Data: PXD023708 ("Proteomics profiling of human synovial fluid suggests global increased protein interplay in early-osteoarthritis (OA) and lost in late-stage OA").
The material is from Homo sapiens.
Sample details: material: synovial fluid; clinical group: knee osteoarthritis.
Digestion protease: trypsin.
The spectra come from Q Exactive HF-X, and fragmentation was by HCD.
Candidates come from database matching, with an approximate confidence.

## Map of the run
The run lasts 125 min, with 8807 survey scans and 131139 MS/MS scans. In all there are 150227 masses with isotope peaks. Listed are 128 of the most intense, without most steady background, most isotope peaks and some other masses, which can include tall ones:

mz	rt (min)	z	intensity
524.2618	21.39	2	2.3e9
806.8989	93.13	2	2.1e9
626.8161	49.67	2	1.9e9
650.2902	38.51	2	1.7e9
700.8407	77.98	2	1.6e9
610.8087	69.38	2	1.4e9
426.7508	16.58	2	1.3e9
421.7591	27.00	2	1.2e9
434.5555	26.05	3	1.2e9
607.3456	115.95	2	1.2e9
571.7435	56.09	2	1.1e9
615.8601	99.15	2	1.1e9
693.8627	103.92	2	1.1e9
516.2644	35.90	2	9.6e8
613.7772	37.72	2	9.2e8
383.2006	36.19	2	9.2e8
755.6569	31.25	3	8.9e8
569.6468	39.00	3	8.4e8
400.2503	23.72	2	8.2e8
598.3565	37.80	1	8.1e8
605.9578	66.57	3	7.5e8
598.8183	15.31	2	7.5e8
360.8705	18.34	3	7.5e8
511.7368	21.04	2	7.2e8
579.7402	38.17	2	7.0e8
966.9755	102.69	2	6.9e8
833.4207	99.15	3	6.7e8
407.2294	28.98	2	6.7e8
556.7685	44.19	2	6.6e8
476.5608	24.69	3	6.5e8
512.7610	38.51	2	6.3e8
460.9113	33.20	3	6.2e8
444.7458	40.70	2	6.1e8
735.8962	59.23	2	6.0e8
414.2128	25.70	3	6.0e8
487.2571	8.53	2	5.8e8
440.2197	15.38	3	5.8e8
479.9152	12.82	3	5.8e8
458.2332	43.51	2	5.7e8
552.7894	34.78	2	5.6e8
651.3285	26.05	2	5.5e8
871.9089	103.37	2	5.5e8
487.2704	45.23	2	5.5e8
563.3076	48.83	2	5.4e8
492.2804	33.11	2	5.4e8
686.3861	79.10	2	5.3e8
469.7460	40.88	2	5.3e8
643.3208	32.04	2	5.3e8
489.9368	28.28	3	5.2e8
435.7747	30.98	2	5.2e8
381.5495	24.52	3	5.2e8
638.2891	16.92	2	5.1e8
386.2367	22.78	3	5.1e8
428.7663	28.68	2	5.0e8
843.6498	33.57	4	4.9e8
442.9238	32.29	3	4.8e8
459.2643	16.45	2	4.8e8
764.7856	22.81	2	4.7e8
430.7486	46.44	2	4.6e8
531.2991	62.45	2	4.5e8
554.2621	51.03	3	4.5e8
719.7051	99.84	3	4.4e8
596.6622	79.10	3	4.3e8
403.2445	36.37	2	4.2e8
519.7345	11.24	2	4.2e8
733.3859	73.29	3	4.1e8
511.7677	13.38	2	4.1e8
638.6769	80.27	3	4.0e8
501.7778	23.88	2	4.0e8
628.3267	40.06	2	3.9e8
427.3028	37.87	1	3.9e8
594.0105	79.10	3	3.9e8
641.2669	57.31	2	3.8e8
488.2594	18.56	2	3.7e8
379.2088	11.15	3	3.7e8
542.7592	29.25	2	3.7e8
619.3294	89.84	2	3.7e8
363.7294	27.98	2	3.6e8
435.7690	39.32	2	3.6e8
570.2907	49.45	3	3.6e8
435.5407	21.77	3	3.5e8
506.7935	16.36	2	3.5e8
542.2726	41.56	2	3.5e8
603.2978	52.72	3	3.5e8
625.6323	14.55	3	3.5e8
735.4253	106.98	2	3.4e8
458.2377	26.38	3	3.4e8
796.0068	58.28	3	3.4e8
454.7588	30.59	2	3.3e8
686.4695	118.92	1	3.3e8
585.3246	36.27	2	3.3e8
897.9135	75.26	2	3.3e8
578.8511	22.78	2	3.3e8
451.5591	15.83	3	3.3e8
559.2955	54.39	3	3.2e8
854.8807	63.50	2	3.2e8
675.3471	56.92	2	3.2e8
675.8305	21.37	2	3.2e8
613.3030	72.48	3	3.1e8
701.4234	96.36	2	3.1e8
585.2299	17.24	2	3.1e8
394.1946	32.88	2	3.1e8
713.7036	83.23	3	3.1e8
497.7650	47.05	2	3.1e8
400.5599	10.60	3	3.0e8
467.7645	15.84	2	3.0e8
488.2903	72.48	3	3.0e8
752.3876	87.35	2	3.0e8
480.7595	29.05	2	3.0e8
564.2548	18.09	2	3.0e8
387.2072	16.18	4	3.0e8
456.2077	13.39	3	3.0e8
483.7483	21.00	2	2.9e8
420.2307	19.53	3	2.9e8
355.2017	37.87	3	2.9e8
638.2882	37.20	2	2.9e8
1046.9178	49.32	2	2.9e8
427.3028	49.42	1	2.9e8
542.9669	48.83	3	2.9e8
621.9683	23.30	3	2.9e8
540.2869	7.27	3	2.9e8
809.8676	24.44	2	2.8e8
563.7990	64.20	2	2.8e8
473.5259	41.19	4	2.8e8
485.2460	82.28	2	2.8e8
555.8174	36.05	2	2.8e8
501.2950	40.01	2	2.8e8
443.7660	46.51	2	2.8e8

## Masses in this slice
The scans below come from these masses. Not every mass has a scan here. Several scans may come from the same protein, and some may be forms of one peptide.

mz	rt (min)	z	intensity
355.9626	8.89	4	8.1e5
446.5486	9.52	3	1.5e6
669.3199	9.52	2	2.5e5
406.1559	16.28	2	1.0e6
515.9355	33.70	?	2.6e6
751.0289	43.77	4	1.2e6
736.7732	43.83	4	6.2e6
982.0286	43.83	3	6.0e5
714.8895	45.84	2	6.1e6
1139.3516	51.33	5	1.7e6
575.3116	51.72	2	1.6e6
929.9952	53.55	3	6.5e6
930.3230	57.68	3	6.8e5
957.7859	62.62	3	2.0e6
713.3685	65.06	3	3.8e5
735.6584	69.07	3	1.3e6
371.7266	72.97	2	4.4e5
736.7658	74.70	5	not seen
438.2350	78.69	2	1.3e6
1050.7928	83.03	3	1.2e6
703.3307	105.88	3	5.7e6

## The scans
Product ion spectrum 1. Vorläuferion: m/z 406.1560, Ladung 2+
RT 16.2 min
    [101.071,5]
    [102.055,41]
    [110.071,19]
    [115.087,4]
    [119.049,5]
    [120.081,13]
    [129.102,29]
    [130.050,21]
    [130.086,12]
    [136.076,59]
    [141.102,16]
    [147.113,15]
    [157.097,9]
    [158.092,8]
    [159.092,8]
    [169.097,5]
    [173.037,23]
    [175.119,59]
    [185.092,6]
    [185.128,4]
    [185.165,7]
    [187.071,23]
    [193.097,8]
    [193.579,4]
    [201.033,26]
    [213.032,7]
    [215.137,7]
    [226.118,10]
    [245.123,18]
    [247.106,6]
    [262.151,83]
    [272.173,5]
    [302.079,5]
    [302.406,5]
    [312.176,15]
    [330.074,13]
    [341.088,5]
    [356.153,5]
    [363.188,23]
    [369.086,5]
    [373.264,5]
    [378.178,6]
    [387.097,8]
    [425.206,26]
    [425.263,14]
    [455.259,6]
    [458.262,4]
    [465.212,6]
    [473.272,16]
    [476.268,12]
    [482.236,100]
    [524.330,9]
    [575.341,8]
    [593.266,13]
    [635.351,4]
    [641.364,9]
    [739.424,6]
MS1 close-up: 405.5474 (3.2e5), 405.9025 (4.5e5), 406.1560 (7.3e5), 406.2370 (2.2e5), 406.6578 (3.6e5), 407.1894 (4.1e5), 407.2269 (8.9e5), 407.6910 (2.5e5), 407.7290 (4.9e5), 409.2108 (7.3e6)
Interpreted peaks: imm. E at 102.055, imm. Y at 136.076, y1-NH3 at 158.092, a2 at 173.037, y1 at 175.119, int(GE) at 187.071, b2 at 201.033, y2-NH3 at 245.123, y2 at 262.151, a3 at 302.079, b3 at 330.074, b4-H2O at 369.086, b4 at 387.097, y4-NH3 at 465.212, y4 at 482.236, y5-H2O at 593.266
Plausible peptides:
- C(pyrocam)GEGYSR (0.65)
Protein: Proteoglycan 4 (PRG4, Q92954), if the peptide is right

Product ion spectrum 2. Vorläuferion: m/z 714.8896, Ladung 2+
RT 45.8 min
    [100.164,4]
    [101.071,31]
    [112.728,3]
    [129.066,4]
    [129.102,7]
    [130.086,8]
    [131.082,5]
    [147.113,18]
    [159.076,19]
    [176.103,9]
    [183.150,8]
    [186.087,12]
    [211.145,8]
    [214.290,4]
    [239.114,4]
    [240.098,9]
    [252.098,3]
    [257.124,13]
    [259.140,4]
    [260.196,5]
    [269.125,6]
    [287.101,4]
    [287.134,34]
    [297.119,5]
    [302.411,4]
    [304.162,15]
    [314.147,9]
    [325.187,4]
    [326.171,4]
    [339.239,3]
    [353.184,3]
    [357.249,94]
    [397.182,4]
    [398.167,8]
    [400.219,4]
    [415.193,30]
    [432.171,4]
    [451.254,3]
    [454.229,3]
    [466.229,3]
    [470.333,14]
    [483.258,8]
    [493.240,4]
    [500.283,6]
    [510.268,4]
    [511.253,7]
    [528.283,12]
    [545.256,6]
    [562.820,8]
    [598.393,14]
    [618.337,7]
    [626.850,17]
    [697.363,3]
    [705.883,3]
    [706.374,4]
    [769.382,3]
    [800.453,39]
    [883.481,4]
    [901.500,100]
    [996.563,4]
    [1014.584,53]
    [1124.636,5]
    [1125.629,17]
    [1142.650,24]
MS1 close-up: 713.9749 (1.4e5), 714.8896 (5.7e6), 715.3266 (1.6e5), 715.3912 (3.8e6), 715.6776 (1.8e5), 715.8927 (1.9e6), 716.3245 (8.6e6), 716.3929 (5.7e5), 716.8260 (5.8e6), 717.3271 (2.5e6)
Interpreted peaks: imm. Q at 101.071, y1-H2O at 129.102, y1-NH3 at 130.086, a2 at 131.082, y1 at 147.113, b2 at 159.076, int(LP-CO) at 183.150, int(GQ) at 186.087, int(LP) at 211.145, int(QQ) at 257.124, a3 at 259.140, y2 at 260.196, b3-H2O at 269.125, b3 at 287.134, int(GQQ) at 314.147, y3-H2O at 339.239, y3 at 357.249, b4-H2O at 397.182, b4-NH3 at 398.167, b4 at 415.193, int(TSDQ) at 432.171, y8++ at 451.254, int(DQLP) at 454.229, y4 at 470.333, a5 at 500.283, b5-H2O at 510.268, b5-NH3 at 511.253, b5 at 528.283, y10-H2O++ at 562.820, y5 at 598.393, y11-H2O++ at 626.850, precursor-H2O++ at 705.883, precursor-NH3++ at 706.374, y7 at 800.453, y8-H2O at 883.481, y8 at 901.500, y9-H2O at 996.563, y9 at 1014.584, y10-H2O at 1124.636, y10 at 1142.650
Plausible peptides:
- TGQQLTSDQLPIK (0.99)
Protein: Target of Nesh-SH3 (ABI3BP, Q7Z7G0)

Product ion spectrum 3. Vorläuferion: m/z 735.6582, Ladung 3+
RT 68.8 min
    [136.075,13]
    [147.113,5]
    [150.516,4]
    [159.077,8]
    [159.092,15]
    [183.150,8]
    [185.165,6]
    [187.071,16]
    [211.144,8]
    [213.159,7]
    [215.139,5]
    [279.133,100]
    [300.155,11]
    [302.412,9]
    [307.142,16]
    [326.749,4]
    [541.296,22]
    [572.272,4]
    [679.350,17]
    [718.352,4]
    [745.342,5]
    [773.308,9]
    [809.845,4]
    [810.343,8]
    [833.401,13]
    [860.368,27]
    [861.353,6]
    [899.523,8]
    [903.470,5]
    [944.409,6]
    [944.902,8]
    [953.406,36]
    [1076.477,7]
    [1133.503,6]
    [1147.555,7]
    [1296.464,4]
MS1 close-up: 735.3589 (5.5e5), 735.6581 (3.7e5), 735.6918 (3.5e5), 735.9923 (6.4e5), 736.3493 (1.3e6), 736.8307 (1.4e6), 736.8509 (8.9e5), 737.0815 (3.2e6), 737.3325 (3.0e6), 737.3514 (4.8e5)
Interpreted peaks: imm. Y at 136.075, y1 at 147.113, a2 at 159.077, imm. W at 159.092, b2 at 187.071, b3 at 300.155, y2 at 307.142, y6 at 773.308, y13++ at 809.845, y13++ M+1 at 810.343, y14++ at 860.368, y15-H2O++ at 944.409, y15-NH3++ at 944.902, y15++ at 953.406
Plausible peptides:
- DAIWTERPFNSDSYSEC(cam)K (0.90)
Protein: Target of Nesh-SH3 (ABI3BP, Q7Z7G0)

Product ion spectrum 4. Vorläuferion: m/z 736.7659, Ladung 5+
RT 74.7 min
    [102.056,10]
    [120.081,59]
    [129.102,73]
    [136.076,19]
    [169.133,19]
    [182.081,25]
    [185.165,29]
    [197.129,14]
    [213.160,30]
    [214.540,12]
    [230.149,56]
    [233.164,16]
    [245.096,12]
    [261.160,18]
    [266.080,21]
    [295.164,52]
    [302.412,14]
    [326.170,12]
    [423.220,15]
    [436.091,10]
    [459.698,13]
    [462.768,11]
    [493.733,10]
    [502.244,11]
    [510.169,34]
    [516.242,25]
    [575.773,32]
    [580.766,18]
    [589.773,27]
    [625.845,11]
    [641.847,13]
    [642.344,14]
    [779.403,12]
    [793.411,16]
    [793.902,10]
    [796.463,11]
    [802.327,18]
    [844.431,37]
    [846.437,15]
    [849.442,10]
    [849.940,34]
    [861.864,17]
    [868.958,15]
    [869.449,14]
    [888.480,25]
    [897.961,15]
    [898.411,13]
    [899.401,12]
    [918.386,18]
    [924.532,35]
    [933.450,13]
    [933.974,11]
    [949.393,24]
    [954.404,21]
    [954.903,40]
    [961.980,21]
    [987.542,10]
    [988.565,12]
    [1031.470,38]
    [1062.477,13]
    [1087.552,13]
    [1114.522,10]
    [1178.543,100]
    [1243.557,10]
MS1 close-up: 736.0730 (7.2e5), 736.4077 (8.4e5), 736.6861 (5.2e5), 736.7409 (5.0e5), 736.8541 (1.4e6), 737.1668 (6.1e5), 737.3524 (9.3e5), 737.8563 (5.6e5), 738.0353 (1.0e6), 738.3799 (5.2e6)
Interpreted peaks: no assignments
Plausible peptides: no peptide assigned

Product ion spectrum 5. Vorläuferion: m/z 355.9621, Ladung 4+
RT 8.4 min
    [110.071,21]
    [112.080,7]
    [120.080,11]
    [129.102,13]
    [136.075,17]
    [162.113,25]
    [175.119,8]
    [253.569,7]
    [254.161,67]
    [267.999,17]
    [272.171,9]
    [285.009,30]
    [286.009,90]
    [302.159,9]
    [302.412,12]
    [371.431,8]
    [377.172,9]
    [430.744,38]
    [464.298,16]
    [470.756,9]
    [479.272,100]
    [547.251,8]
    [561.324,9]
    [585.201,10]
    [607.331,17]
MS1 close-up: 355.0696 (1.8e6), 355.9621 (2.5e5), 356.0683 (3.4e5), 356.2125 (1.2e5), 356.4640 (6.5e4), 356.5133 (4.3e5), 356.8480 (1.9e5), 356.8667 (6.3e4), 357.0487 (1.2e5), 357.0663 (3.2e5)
Interpreted peaks: imm. H at 110.071, y1 at 175.119, b2 at 254.161, y2 at 272.171, y7++ at 430.744, b4 at 464.298, y8-NH3++ at 470.756, y8++ at 479.272, y5 at 607.331
Plausible peptides:
- RPPLPPRPTHPR (0.99)
Protein: Target of Nesh-SH3 (ABI3BP, Q7Z7G0)

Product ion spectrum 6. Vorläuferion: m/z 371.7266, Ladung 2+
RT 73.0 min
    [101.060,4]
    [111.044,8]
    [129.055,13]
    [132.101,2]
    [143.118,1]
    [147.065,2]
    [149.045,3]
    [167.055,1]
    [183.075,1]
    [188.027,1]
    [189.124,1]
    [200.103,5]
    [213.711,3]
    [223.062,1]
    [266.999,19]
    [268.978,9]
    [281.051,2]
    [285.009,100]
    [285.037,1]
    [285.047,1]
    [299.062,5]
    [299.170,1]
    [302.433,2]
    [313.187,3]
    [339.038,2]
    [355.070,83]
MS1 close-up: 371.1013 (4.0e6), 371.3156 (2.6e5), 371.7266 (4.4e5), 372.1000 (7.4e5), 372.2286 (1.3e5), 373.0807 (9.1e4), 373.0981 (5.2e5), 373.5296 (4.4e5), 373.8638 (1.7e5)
Interpreted peaks: y1 at 132.101, b2-NH3 at 183.075, y2 at 189.124, b2 at 200.103, y3-H2O at 299.170, b3 at 313.187
Plausible peptides:
- AQLLQGL (0.50)
Protein: Corticosteroid-binding globulin (SERPINA6, P08185) (or a close relative), if the peptide is right

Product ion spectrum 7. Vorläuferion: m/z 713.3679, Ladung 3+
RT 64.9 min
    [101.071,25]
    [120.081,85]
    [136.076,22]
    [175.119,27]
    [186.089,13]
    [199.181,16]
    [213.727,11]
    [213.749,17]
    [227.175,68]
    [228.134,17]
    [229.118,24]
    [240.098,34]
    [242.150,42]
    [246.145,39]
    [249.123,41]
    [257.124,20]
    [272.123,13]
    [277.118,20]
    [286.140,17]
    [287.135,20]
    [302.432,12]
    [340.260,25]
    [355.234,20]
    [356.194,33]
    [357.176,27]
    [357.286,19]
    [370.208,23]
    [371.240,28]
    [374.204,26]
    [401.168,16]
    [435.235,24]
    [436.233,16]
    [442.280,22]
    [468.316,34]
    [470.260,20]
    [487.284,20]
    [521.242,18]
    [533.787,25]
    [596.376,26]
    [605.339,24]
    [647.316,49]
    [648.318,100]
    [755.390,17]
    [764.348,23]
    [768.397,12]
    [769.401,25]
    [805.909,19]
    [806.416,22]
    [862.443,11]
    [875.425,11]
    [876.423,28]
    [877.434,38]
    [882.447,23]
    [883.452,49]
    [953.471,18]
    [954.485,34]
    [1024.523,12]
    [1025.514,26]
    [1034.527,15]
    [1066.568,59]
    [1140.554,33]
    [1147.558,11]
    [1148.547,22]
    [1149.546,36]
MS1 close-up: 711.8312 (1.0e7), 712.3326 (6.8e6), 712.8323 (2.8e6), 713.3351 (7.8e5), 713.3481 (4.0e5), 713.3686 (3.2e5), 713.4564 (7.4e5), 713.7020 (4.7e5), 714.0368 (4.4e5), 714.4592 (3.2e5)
Interpreted peaks: imm. Q at 101.071, imm. F at 120.081, imm. Y at 136.076, y1 at 175.119, b3 at 287.135, y8++ at 533.787, y12++ at 755.390, y13++ at 805.909, y13++ M+1 at 806.416, y14++ at 862.443, y8 at 1066.568
Plausible peptides:
- TGQQLTSDQLPIK(cam)EGYFR (0.30)
Protein: Target of Nesh-SH3 (ABI3BP, Q7Z7G0), if the peptide is right

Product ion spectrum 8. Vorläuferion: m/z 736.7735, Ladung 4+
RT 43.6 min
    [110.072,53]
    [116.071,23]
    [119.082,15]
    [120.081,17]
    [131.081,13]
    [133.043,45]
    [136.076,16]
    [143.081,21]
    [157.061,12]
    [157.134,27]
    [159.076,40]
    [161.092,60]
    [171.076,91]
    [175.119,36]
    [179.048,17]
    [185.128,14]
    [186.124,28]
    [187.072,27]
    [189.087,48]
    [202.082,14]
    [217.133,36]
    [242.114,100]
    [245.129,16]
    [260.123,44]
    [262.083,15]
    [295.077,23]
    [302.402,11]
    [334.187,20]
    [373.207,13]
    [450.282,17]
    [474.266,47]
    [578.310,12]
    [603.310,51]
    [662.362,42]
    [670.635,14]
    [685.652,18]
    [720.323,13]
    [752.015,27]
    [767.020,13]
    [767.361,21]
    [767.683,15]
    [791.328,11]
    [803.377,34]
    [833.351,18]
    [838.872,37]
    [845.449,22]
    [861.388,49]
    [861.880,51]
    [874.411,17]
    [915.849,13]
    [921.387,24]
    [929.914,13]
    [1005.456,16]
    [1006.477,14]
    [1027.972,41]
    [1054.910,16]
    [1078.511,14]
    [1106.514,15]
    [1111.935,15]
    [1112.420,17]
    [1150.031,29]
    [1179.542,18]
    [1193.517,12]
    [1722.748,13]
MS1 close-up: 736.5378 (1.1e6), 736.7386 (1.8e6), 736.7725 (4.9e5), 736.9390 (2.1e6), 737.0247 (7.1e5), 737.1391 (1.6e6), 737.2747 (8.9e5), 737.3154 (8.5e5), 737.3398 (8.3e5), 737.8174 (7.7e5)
Interpreted peaks: imm. H at 110.072, imm. F at 120.081, imm. C(cam) at 133.043, imm. Y at 136.076, a2 at 159.076, y1 at 175.119, b2 at 187.072, y3-NH3++ at 217.133, a3 at 260.123, y3 at 450.282, y5 at 662.362, y16++ at 1111.935
Plausible peptides:
- DATC(cam)NC(cam)DYNC(cam)QHYMEC(cam)C(cam)PDFKR (0.90)
Protein: Proteoglycan 4 (PRG4, Q92954)

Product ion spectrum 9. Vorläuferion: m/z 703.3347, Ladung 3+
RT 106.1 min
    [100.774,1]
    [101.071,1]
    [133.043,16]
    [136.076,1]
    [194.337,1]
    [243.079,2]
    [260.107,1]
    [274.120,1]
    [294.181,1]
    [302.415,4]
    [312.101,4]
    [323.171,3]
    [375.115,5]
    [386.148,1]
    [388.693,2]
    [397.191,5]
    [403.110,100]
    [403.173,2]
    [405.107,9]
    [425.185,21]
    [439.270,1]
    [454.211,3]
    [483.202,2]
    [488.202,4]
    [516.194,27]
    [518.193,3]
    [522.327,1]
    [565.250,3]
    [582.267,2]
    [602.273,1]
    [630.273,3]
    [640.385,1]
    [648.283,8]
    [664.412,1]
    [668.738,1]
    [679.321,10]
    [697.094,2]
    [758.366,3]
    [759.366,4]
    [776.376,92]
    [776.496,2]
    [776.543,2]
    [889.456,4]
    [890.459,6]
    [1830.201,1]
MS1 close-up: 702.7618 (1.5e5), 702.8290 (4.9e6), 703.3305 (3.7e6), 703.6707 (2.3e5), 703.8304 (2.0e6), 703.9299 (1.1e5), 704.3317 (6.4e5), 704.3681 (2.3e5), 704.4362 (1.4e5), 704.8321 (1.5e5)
Interpreted peaks: imm. Q at 101.071, imm. C(cam) at 133.043, imm. Y at 136.076, b2-H2O at 274.120, int(QC(cam)P) at 386.148, b6++ at 388.693, y6++ at 425.185, b6-H2O at 758.366, b6 at 776.376, b7 at 889.456
Plausible peptides:
- YQC(cam)PKVLPC(cam)LHTFC(cam)ER (0.60)
Protein: Tripartite motif-containing protein 3 (TRIM3, O75382), if the peptide is right

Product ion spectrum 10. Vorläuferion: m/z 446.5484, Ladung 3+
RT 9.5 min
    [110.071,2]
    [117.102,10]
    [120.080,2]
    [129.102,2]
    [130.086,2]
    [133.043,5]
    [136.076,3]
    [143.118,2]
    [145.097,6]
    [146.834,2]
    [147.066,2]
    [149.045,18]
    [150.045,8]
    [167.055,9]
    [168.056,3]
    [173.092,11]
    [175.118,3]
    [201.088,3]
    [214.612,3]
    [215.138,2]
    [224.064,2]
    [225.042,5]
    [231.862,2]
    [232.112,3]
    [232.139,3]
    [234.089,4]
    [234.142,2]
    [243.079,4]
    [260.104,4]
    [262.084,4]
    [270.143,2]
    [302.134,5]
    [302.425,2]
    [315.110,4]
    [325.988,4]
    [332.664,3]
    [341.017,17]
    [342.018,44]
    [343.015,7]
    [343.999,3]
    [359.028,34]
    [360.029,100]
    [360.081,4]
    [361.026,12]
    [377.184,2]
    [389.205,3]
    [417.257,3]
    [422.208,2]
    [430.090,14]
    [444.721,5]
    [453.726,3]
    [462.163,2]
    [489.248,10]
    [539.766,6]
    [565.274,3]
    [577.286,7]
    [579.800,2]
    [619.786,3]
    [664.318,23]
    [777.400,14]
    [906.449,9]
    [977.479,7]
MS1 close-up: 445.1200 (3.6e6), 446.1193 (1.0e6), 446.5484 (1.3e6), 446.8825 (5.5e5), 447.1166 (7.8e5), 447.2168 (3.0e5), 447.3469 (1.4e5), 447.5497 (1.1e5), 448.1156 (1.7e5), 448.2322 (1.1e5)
Interpreted peaks: imm. C(cam) at 133.043, y1 at 175.118, a2 at 232.112, y2 at 232.139, b2 at 260.104, int(TAE) at 302.134, y5++ at 332.664, y6++ at 389.205, y3 at 417.257, y7-H2O++ at 444.721, y7++ at 453.726, int(C(cam)TAE) at 462.163, y8++ at 489.248, y9++ at 539.766, y4 at 577.286, y10++ at 619.786, y5 at 664.318, y6 at 777.400, y7 at 906.449, y8 at 977.479
Plausible peptides:
- VC(cam)TAELSC(cam)K(cam)GR (0.90)
Protein: Proteoglycan 4 (PRG4, Q92954)

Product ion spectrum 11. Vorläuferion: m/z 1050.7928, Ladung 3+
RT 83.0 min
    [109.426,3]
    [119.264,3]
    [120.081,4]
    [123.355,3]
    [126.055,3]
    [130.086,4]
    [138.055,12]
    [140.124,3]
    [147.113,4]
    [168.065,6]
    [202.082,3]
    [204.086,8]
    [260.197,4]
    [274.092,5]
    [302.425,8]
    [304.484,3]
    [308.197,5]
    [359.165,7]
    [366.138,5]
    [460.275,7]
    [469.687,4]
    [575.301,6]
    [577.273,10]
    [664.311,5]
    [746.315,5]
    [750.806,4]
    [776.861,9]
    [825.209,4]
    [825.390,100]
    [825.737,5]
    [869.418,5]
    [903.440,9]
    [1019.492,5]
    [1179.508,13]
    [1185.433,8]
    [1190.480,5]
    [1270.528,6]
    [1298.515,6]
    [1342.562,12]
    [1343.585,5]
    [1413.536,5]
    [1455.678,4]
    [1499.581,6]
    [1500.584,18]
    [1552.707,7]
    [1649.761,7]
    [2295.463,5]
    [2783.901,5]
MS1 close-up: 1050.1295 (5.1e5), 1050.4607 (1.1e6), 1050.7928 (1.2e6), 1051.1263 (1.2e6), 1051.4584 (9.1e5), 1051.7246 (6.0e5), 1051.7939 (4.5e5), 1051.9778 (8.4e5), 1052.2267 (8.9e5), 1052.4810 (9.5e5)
Interpreted peaks: imm. F at 120.081, y7 at 825.390, y13 at 1500.584
Plausible peptides:
- STVNEKPKYAEISSDEDNDSDEAFESSR as its M+1 isotope (0.25)
- C(cam)IHPFTAC(cam)DPSDYERNQEQC(cam)PVAVEK (0.10)
- STVN(deam)EKPKYAEISSDEDNDSDEAFESSR (0.05)
Protein: Nipped-B-like protein (NIPBL, Q6KC79), if the peptide is right

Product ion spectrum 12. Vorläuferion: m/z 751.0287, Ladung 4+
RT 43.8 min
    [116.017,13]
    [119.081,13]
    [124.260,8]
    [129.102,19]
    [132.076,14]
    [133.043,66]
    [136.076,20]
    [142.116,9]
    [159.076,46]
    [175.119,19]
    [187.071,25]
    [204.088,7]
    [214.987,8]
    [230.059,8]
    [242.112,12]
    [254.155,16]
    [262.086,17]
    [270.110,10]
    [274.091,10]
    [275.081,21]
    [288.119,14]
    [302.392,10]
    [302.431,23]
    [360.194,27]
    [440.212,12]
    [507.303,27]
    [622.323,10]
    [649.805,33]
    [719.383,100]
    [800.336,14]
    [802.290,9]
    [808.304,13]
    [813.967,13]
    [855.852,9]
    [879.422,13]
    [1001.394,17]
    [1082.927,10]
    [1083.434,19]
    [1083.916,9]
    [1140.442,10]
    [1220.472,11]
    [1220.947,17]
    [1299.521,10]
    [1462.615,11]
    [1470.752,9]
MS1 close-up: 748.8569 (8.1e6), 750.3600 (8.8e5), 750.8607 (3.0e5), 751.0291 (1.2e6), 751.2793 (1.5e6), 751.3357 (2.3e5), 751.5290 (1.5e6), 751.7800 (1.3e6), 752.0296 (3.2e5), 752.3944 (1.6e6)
Relative to scan 8, this peptide measures about 57.02 Da heavier. The peaks in common include scan 8's b2 and y1. Shifted by that mass, divided by the ion's charge: that scan's y3 to 507.303, y5 to 719.383, y16++ to 1140.442.
Interpreted peaks: imm. C(cam) at 133.043, imm. Y at 136.076, a2 at 159.076, y1 at 175.119, b2 at 187.071, y3++ at 254.155, int(TC(cam)) at 262.086, b3-H2O at 270.110, int(C(cam)N) at 275.081, b3 at 288.119, y5++ at 360.194, y6++ at 440.212, y3 at 507.303, y4 at 622.323, y5 at 719.383, y11++ at 800.336, y17+++ at 813.967, y12-NH3++ at 855.852, y6 at 879.422, y14++ at 1001.394, y15++ at 1082.927, y15++ M+1 at 1083.434, y16++ at 1140.442, y17++ at 1220.472, y9 at 1299.521, y10 at 1462.615
Plausible peptides:
- DATC(cam)NC(cam)DYNC(cam)QHYMEC(cam)C(cam)PDFK(cam)R (0.75)
Protein: Proteoglycan 4 (PRG4, Q92954), if the peptide is right

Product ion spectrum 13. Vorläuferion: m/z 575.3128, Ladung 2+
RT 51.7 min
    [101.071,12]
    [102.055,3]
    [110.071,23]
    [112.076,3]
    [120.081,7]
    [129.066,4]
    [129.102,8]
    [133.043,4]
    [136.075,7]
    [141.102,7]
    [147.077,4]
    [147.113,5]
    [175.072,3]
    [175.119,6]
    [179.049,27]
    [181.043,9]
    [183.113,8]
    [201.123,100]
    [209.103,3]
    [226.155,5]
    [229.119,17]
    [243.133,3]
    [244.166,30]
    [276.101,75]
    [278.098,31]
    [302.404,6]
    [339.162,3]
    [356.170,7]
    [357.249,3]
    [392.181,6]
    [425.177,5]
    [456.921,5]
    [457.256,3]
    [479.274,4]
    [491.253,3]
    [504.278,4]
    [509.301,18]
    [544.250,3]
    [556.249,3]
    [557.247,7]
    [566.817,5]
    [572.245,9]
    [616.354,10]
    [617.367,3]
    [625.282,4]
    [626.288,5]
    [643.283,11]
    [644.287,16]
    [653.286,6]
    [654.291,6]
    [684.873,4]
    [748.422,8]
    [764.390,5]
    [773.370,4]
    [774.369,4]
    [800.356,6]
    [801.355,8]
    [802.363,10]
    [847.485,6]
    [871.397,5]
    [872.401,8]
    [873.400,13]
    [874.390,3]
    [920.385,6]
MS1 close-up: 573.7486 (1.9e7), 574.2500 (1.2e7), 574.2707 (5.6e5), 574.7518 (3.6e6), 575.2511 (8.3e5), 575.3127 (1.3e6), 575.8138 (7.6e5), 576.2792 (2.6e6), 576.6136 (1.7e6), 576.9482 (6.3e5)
Interpreted peaks: imm. Q at 101.071, y1-H2O at 129.102, imm. Y at 136.075, a2 at 147.077, y1 at 147.113, b2 at 175.072, y2-H2O at 226.155, y2 at 244.166, y3 at 357.249, y8-H2O++ at 479.274, y6 at 748.422, y7 at 847.485
Plausible peptides:
- SSQVDLYIPK (0.85)
Protein: Corticosteroid-binding globulin (SERPINA6, P08185)

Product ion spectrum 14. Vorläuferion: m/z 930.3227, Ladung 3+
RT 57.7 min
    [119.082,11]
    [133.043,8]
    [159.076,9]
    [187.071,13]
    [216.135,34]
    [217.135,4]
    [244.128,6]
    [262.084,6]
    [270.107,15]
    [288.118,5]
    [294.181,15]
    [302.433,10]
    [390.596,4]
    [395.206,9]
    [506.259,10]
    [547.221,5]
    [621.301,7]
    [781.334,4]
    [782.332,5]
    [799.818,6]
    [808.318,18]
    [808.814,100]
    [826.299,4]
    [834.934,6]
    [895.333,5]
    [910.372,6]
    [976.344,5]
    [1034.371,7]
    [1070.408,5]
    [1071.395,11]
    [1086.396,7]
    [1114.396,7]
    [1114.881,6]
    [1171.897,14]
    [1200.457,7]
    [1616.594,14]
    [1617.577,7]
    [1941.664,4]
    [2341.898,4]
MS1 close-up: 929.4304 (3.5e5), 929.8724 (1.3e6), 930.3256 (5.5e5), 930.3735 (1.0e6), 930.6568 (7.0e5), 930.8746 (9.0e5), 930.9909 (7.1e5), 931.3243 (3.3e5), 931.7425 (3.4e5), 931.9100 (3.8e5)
Interpreted peaks: imm. C(cam) at 133.043, a2 at 159.076, b2 at 187.071, b3-H2O at 270.107, b3 at 288.118, y2 at 294.181, y4 at 506.259, y6-H2O at 808.318, y13++ at 895.333, y15++ at 1034.371, y8 at 1086.396, y16++ at 1114.396
Plausible peptides:
- DATC(cam)NC(cam)DYN(deam)C(cam)QHYMEC(cam)C(cam)PDFK (0.70)
- DATC(cam)NC(cam)DYNC(cam)Q(deam)HYMEC(cam)C(cam)PDFK (0.15)
Protein: Proteoglycan 4 (PRG4, Q92954)

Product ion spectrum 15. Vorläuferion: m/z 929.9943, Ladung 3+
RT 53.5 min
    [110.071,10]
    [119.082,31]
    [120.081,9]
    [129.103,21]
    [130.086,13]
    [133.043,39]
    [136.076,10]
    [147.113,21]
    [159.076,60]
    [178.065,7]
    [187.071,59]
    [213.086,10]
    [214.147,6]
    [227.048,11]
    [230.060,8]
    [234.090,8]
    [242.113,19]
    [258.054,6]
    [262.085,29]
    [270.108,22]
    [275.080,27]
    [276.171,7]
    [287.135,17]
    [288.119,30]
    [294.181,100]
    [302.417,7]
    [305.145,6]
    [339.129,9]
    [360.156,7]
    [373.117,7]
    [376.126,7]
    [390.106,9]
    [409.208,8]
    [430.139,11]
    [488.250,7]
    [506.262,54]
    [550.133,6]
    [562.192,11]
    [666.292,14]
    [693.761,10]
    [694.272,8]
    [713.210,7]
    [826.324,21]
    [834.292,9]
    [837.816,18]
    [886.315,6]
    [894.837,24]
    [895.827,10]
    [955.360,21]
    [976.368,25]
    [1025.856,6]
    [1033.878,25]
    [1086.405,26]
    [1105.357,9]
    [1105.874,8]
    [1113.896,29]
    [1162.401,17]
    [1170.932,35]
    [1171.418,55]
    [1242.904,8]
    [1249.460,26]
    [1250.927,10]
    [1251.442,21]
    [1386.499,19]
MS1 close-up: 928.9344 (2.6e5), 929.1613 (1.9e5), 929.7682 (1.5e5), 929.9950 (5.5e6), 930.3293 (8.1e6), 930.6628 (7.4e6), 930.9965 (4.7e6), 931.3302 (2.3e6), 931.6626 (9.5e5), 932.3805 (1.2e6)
Relative to scan 8, the neutral mass is about 156.10 Da lighter. Recurring here: that scan's b2. Moved by the same mass, divided by the ion's charge: scan 8's y3 to 294.181 (y2 here), y5 to 506.262 (y4 here), y16++ to 1033.878 (y15++ here).
Interpreted peaks: imm. H at 110.071, imm. F at 120.081, y1-H2O at 129.103, y1-NH3 at 130.086, imm. C(cam) at 133.043, imm. Y at 136.076, y1 at 147.113, a2 at 159.076, b2 at 187.071, int(PD) at 213.086, int(TC(cam)-CO) at 234.090, int(TC(cam)) at 262.085, b3-H2O at 270.108, int(C(cam)N) at 275.080, y2-H2O at 276.171, b3 at 288.119, y2 at 294.181, int(PDF) at 360.156, int(C(cam)PD) at 373.117, int(TC(cam)N) at 376.126, int(NC(cam)D) at 390.106, y3 at 409.208, b4-H2O at 430.139, y4-H2O at 488.250, y4 at 506.262, b5 at 562.192, y5 at 666.292, y10++ at 693.761, y6 at 826.324, y18+++ at 834.292, y12++ at 837.816, y13-NH3++ at 886.315, y13++ at 894.837, y7 at 955.360, y14++ at 976.368, y15++ at 1033.878, y8 at 1086.405, y16++ at 1113.896, y17-NH3++ at 1162.401, y9 at 1249.460, y18++ at 1250.927
Plausible peptides:
- DATC(cam)NC(cam)DYNC(cam)QHYMEC(cam)C(cam)PDFK (0.99)
Protein: Proteoglycan 4 (PRG4, Q92954)

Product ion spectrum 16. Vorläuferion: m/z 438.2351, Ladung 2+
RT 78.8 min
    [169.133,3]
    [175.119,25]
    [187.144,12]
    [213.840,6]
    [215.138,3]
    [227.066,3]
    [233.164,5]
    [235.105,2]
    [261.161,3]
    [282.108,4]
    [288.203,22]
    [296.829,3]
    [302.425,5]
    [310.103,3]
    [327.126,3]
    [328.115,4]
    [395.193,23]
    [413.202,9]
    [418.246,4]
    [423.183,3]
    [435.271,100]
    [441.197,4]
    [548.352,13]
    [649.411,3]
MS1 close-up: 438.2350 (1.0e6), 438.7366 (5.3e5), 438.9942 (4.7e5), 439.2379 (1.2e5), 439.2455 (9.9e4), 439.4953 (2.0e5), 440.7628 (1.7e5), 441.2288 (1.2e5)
Interpreted peaks: y1 at 175.119, int(LF-CO) at 233.164, int(LF) at 261.161, y2 at 288.203, b3-H2O at 310.103, b3 at 328.115, a4 at 413.202, y3-NH3 at 418.246, b4-H2O at 423.183, y3 at 435.271, b4 at 441.197, y4 at 548.352
Plausible peptides:
- (pyro)-QTDLFLR (0.45)
- (pyro)-QTLDFLR (0.30)

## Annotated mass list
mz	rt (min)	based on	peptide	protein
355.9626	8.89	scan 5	RPPLPPRPTHPR	ABI3BP
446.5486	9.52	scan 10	VC(cam)TAELSC(cam)K(cam)GR	PRG4
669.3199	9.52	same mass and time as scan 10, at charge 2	VC(cam)TAELSC(cam)K(cam)GR	PRG4
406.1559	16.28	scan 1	C(pyrocam)GEGYSR (uncertain)	PRG4, if the peptide is right
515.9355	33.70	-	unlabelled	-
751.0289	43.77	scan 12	DATC(cam)NC(cam)DYNC(cam)QHYMEC(cam)C(cam)PDFK(cam)R (uncertain)	PRG4, if the peptide is right
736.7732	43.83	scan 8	DATC(cam)NC(cam)DYNC(cam)QHYMEC(cam)C(cam)PDFKR	PRG4
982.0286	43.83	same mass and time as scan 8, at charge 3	DATC(cam)NC(cam)DYNC(cam)QHYMEC(cam)C(cam)PDFKR	PRG4
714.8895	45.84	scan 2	TGQQLTSDQLPIK	ABI3BP
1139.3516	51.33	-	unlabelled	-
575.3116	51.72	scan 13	SSQVDLYIPK	SERPINA6
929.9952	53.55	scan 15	DATC(cam)NC(cam)DYNC(cam)QHYMEC(cam)C(cam)PDFK	PRG4
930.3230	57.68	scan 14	DATC(cam)NC(cam)DYN(deam)C(cam)QHYMEC(cam)C(cam)PDFK (site uncertain)	PRG4
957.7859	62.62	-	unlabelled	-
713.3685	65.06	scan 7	TGQQLTSDQLPIK(cam)EGYFR (only a guess)	ABI3BP, if the peptide is right
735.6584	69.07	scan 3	DAIWTERPFNSDSYSEC(cam)K	ABI3BP
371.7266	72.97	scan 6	AQLLQGL (uncertain)	SERPINA6 (or a close relative), if the peptide is right
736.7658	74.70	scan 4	unlabelled	-
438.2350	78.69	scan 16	(pyro)-QTDLFLR (only a guess)	-
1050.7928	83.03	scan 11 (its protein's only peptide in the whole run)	STVNEKPKYAEISSDEDNDSDEAFESSR as its M+1 isotope (only a guess)	NIPBL, if the peptide is right (rests on one peptide)
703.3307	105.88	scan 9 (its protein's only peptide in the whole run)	YQC(cam)PKVLPC(cam)LHTFC(cam)ER (uncertain)	TRIM3, if the peptide is right (rests on one peptide)

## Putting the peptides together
- Scans 2, 3 and 5: 3 peptides of Target of Nesh-SH3 (ABI3BP, Q7Z7G0). These scans cover residues 699-710, 939-956 and 1017-1029 of its 1068 residues. Scan 7 may belong here too.
- Scans 8, 10, 14 and 15: 3 peptides of Proteoglycan 4 (PRG4, Q92954). These scans cover residues 41-73 of its 1404 residues. Scans 1 and 12 may belong here too.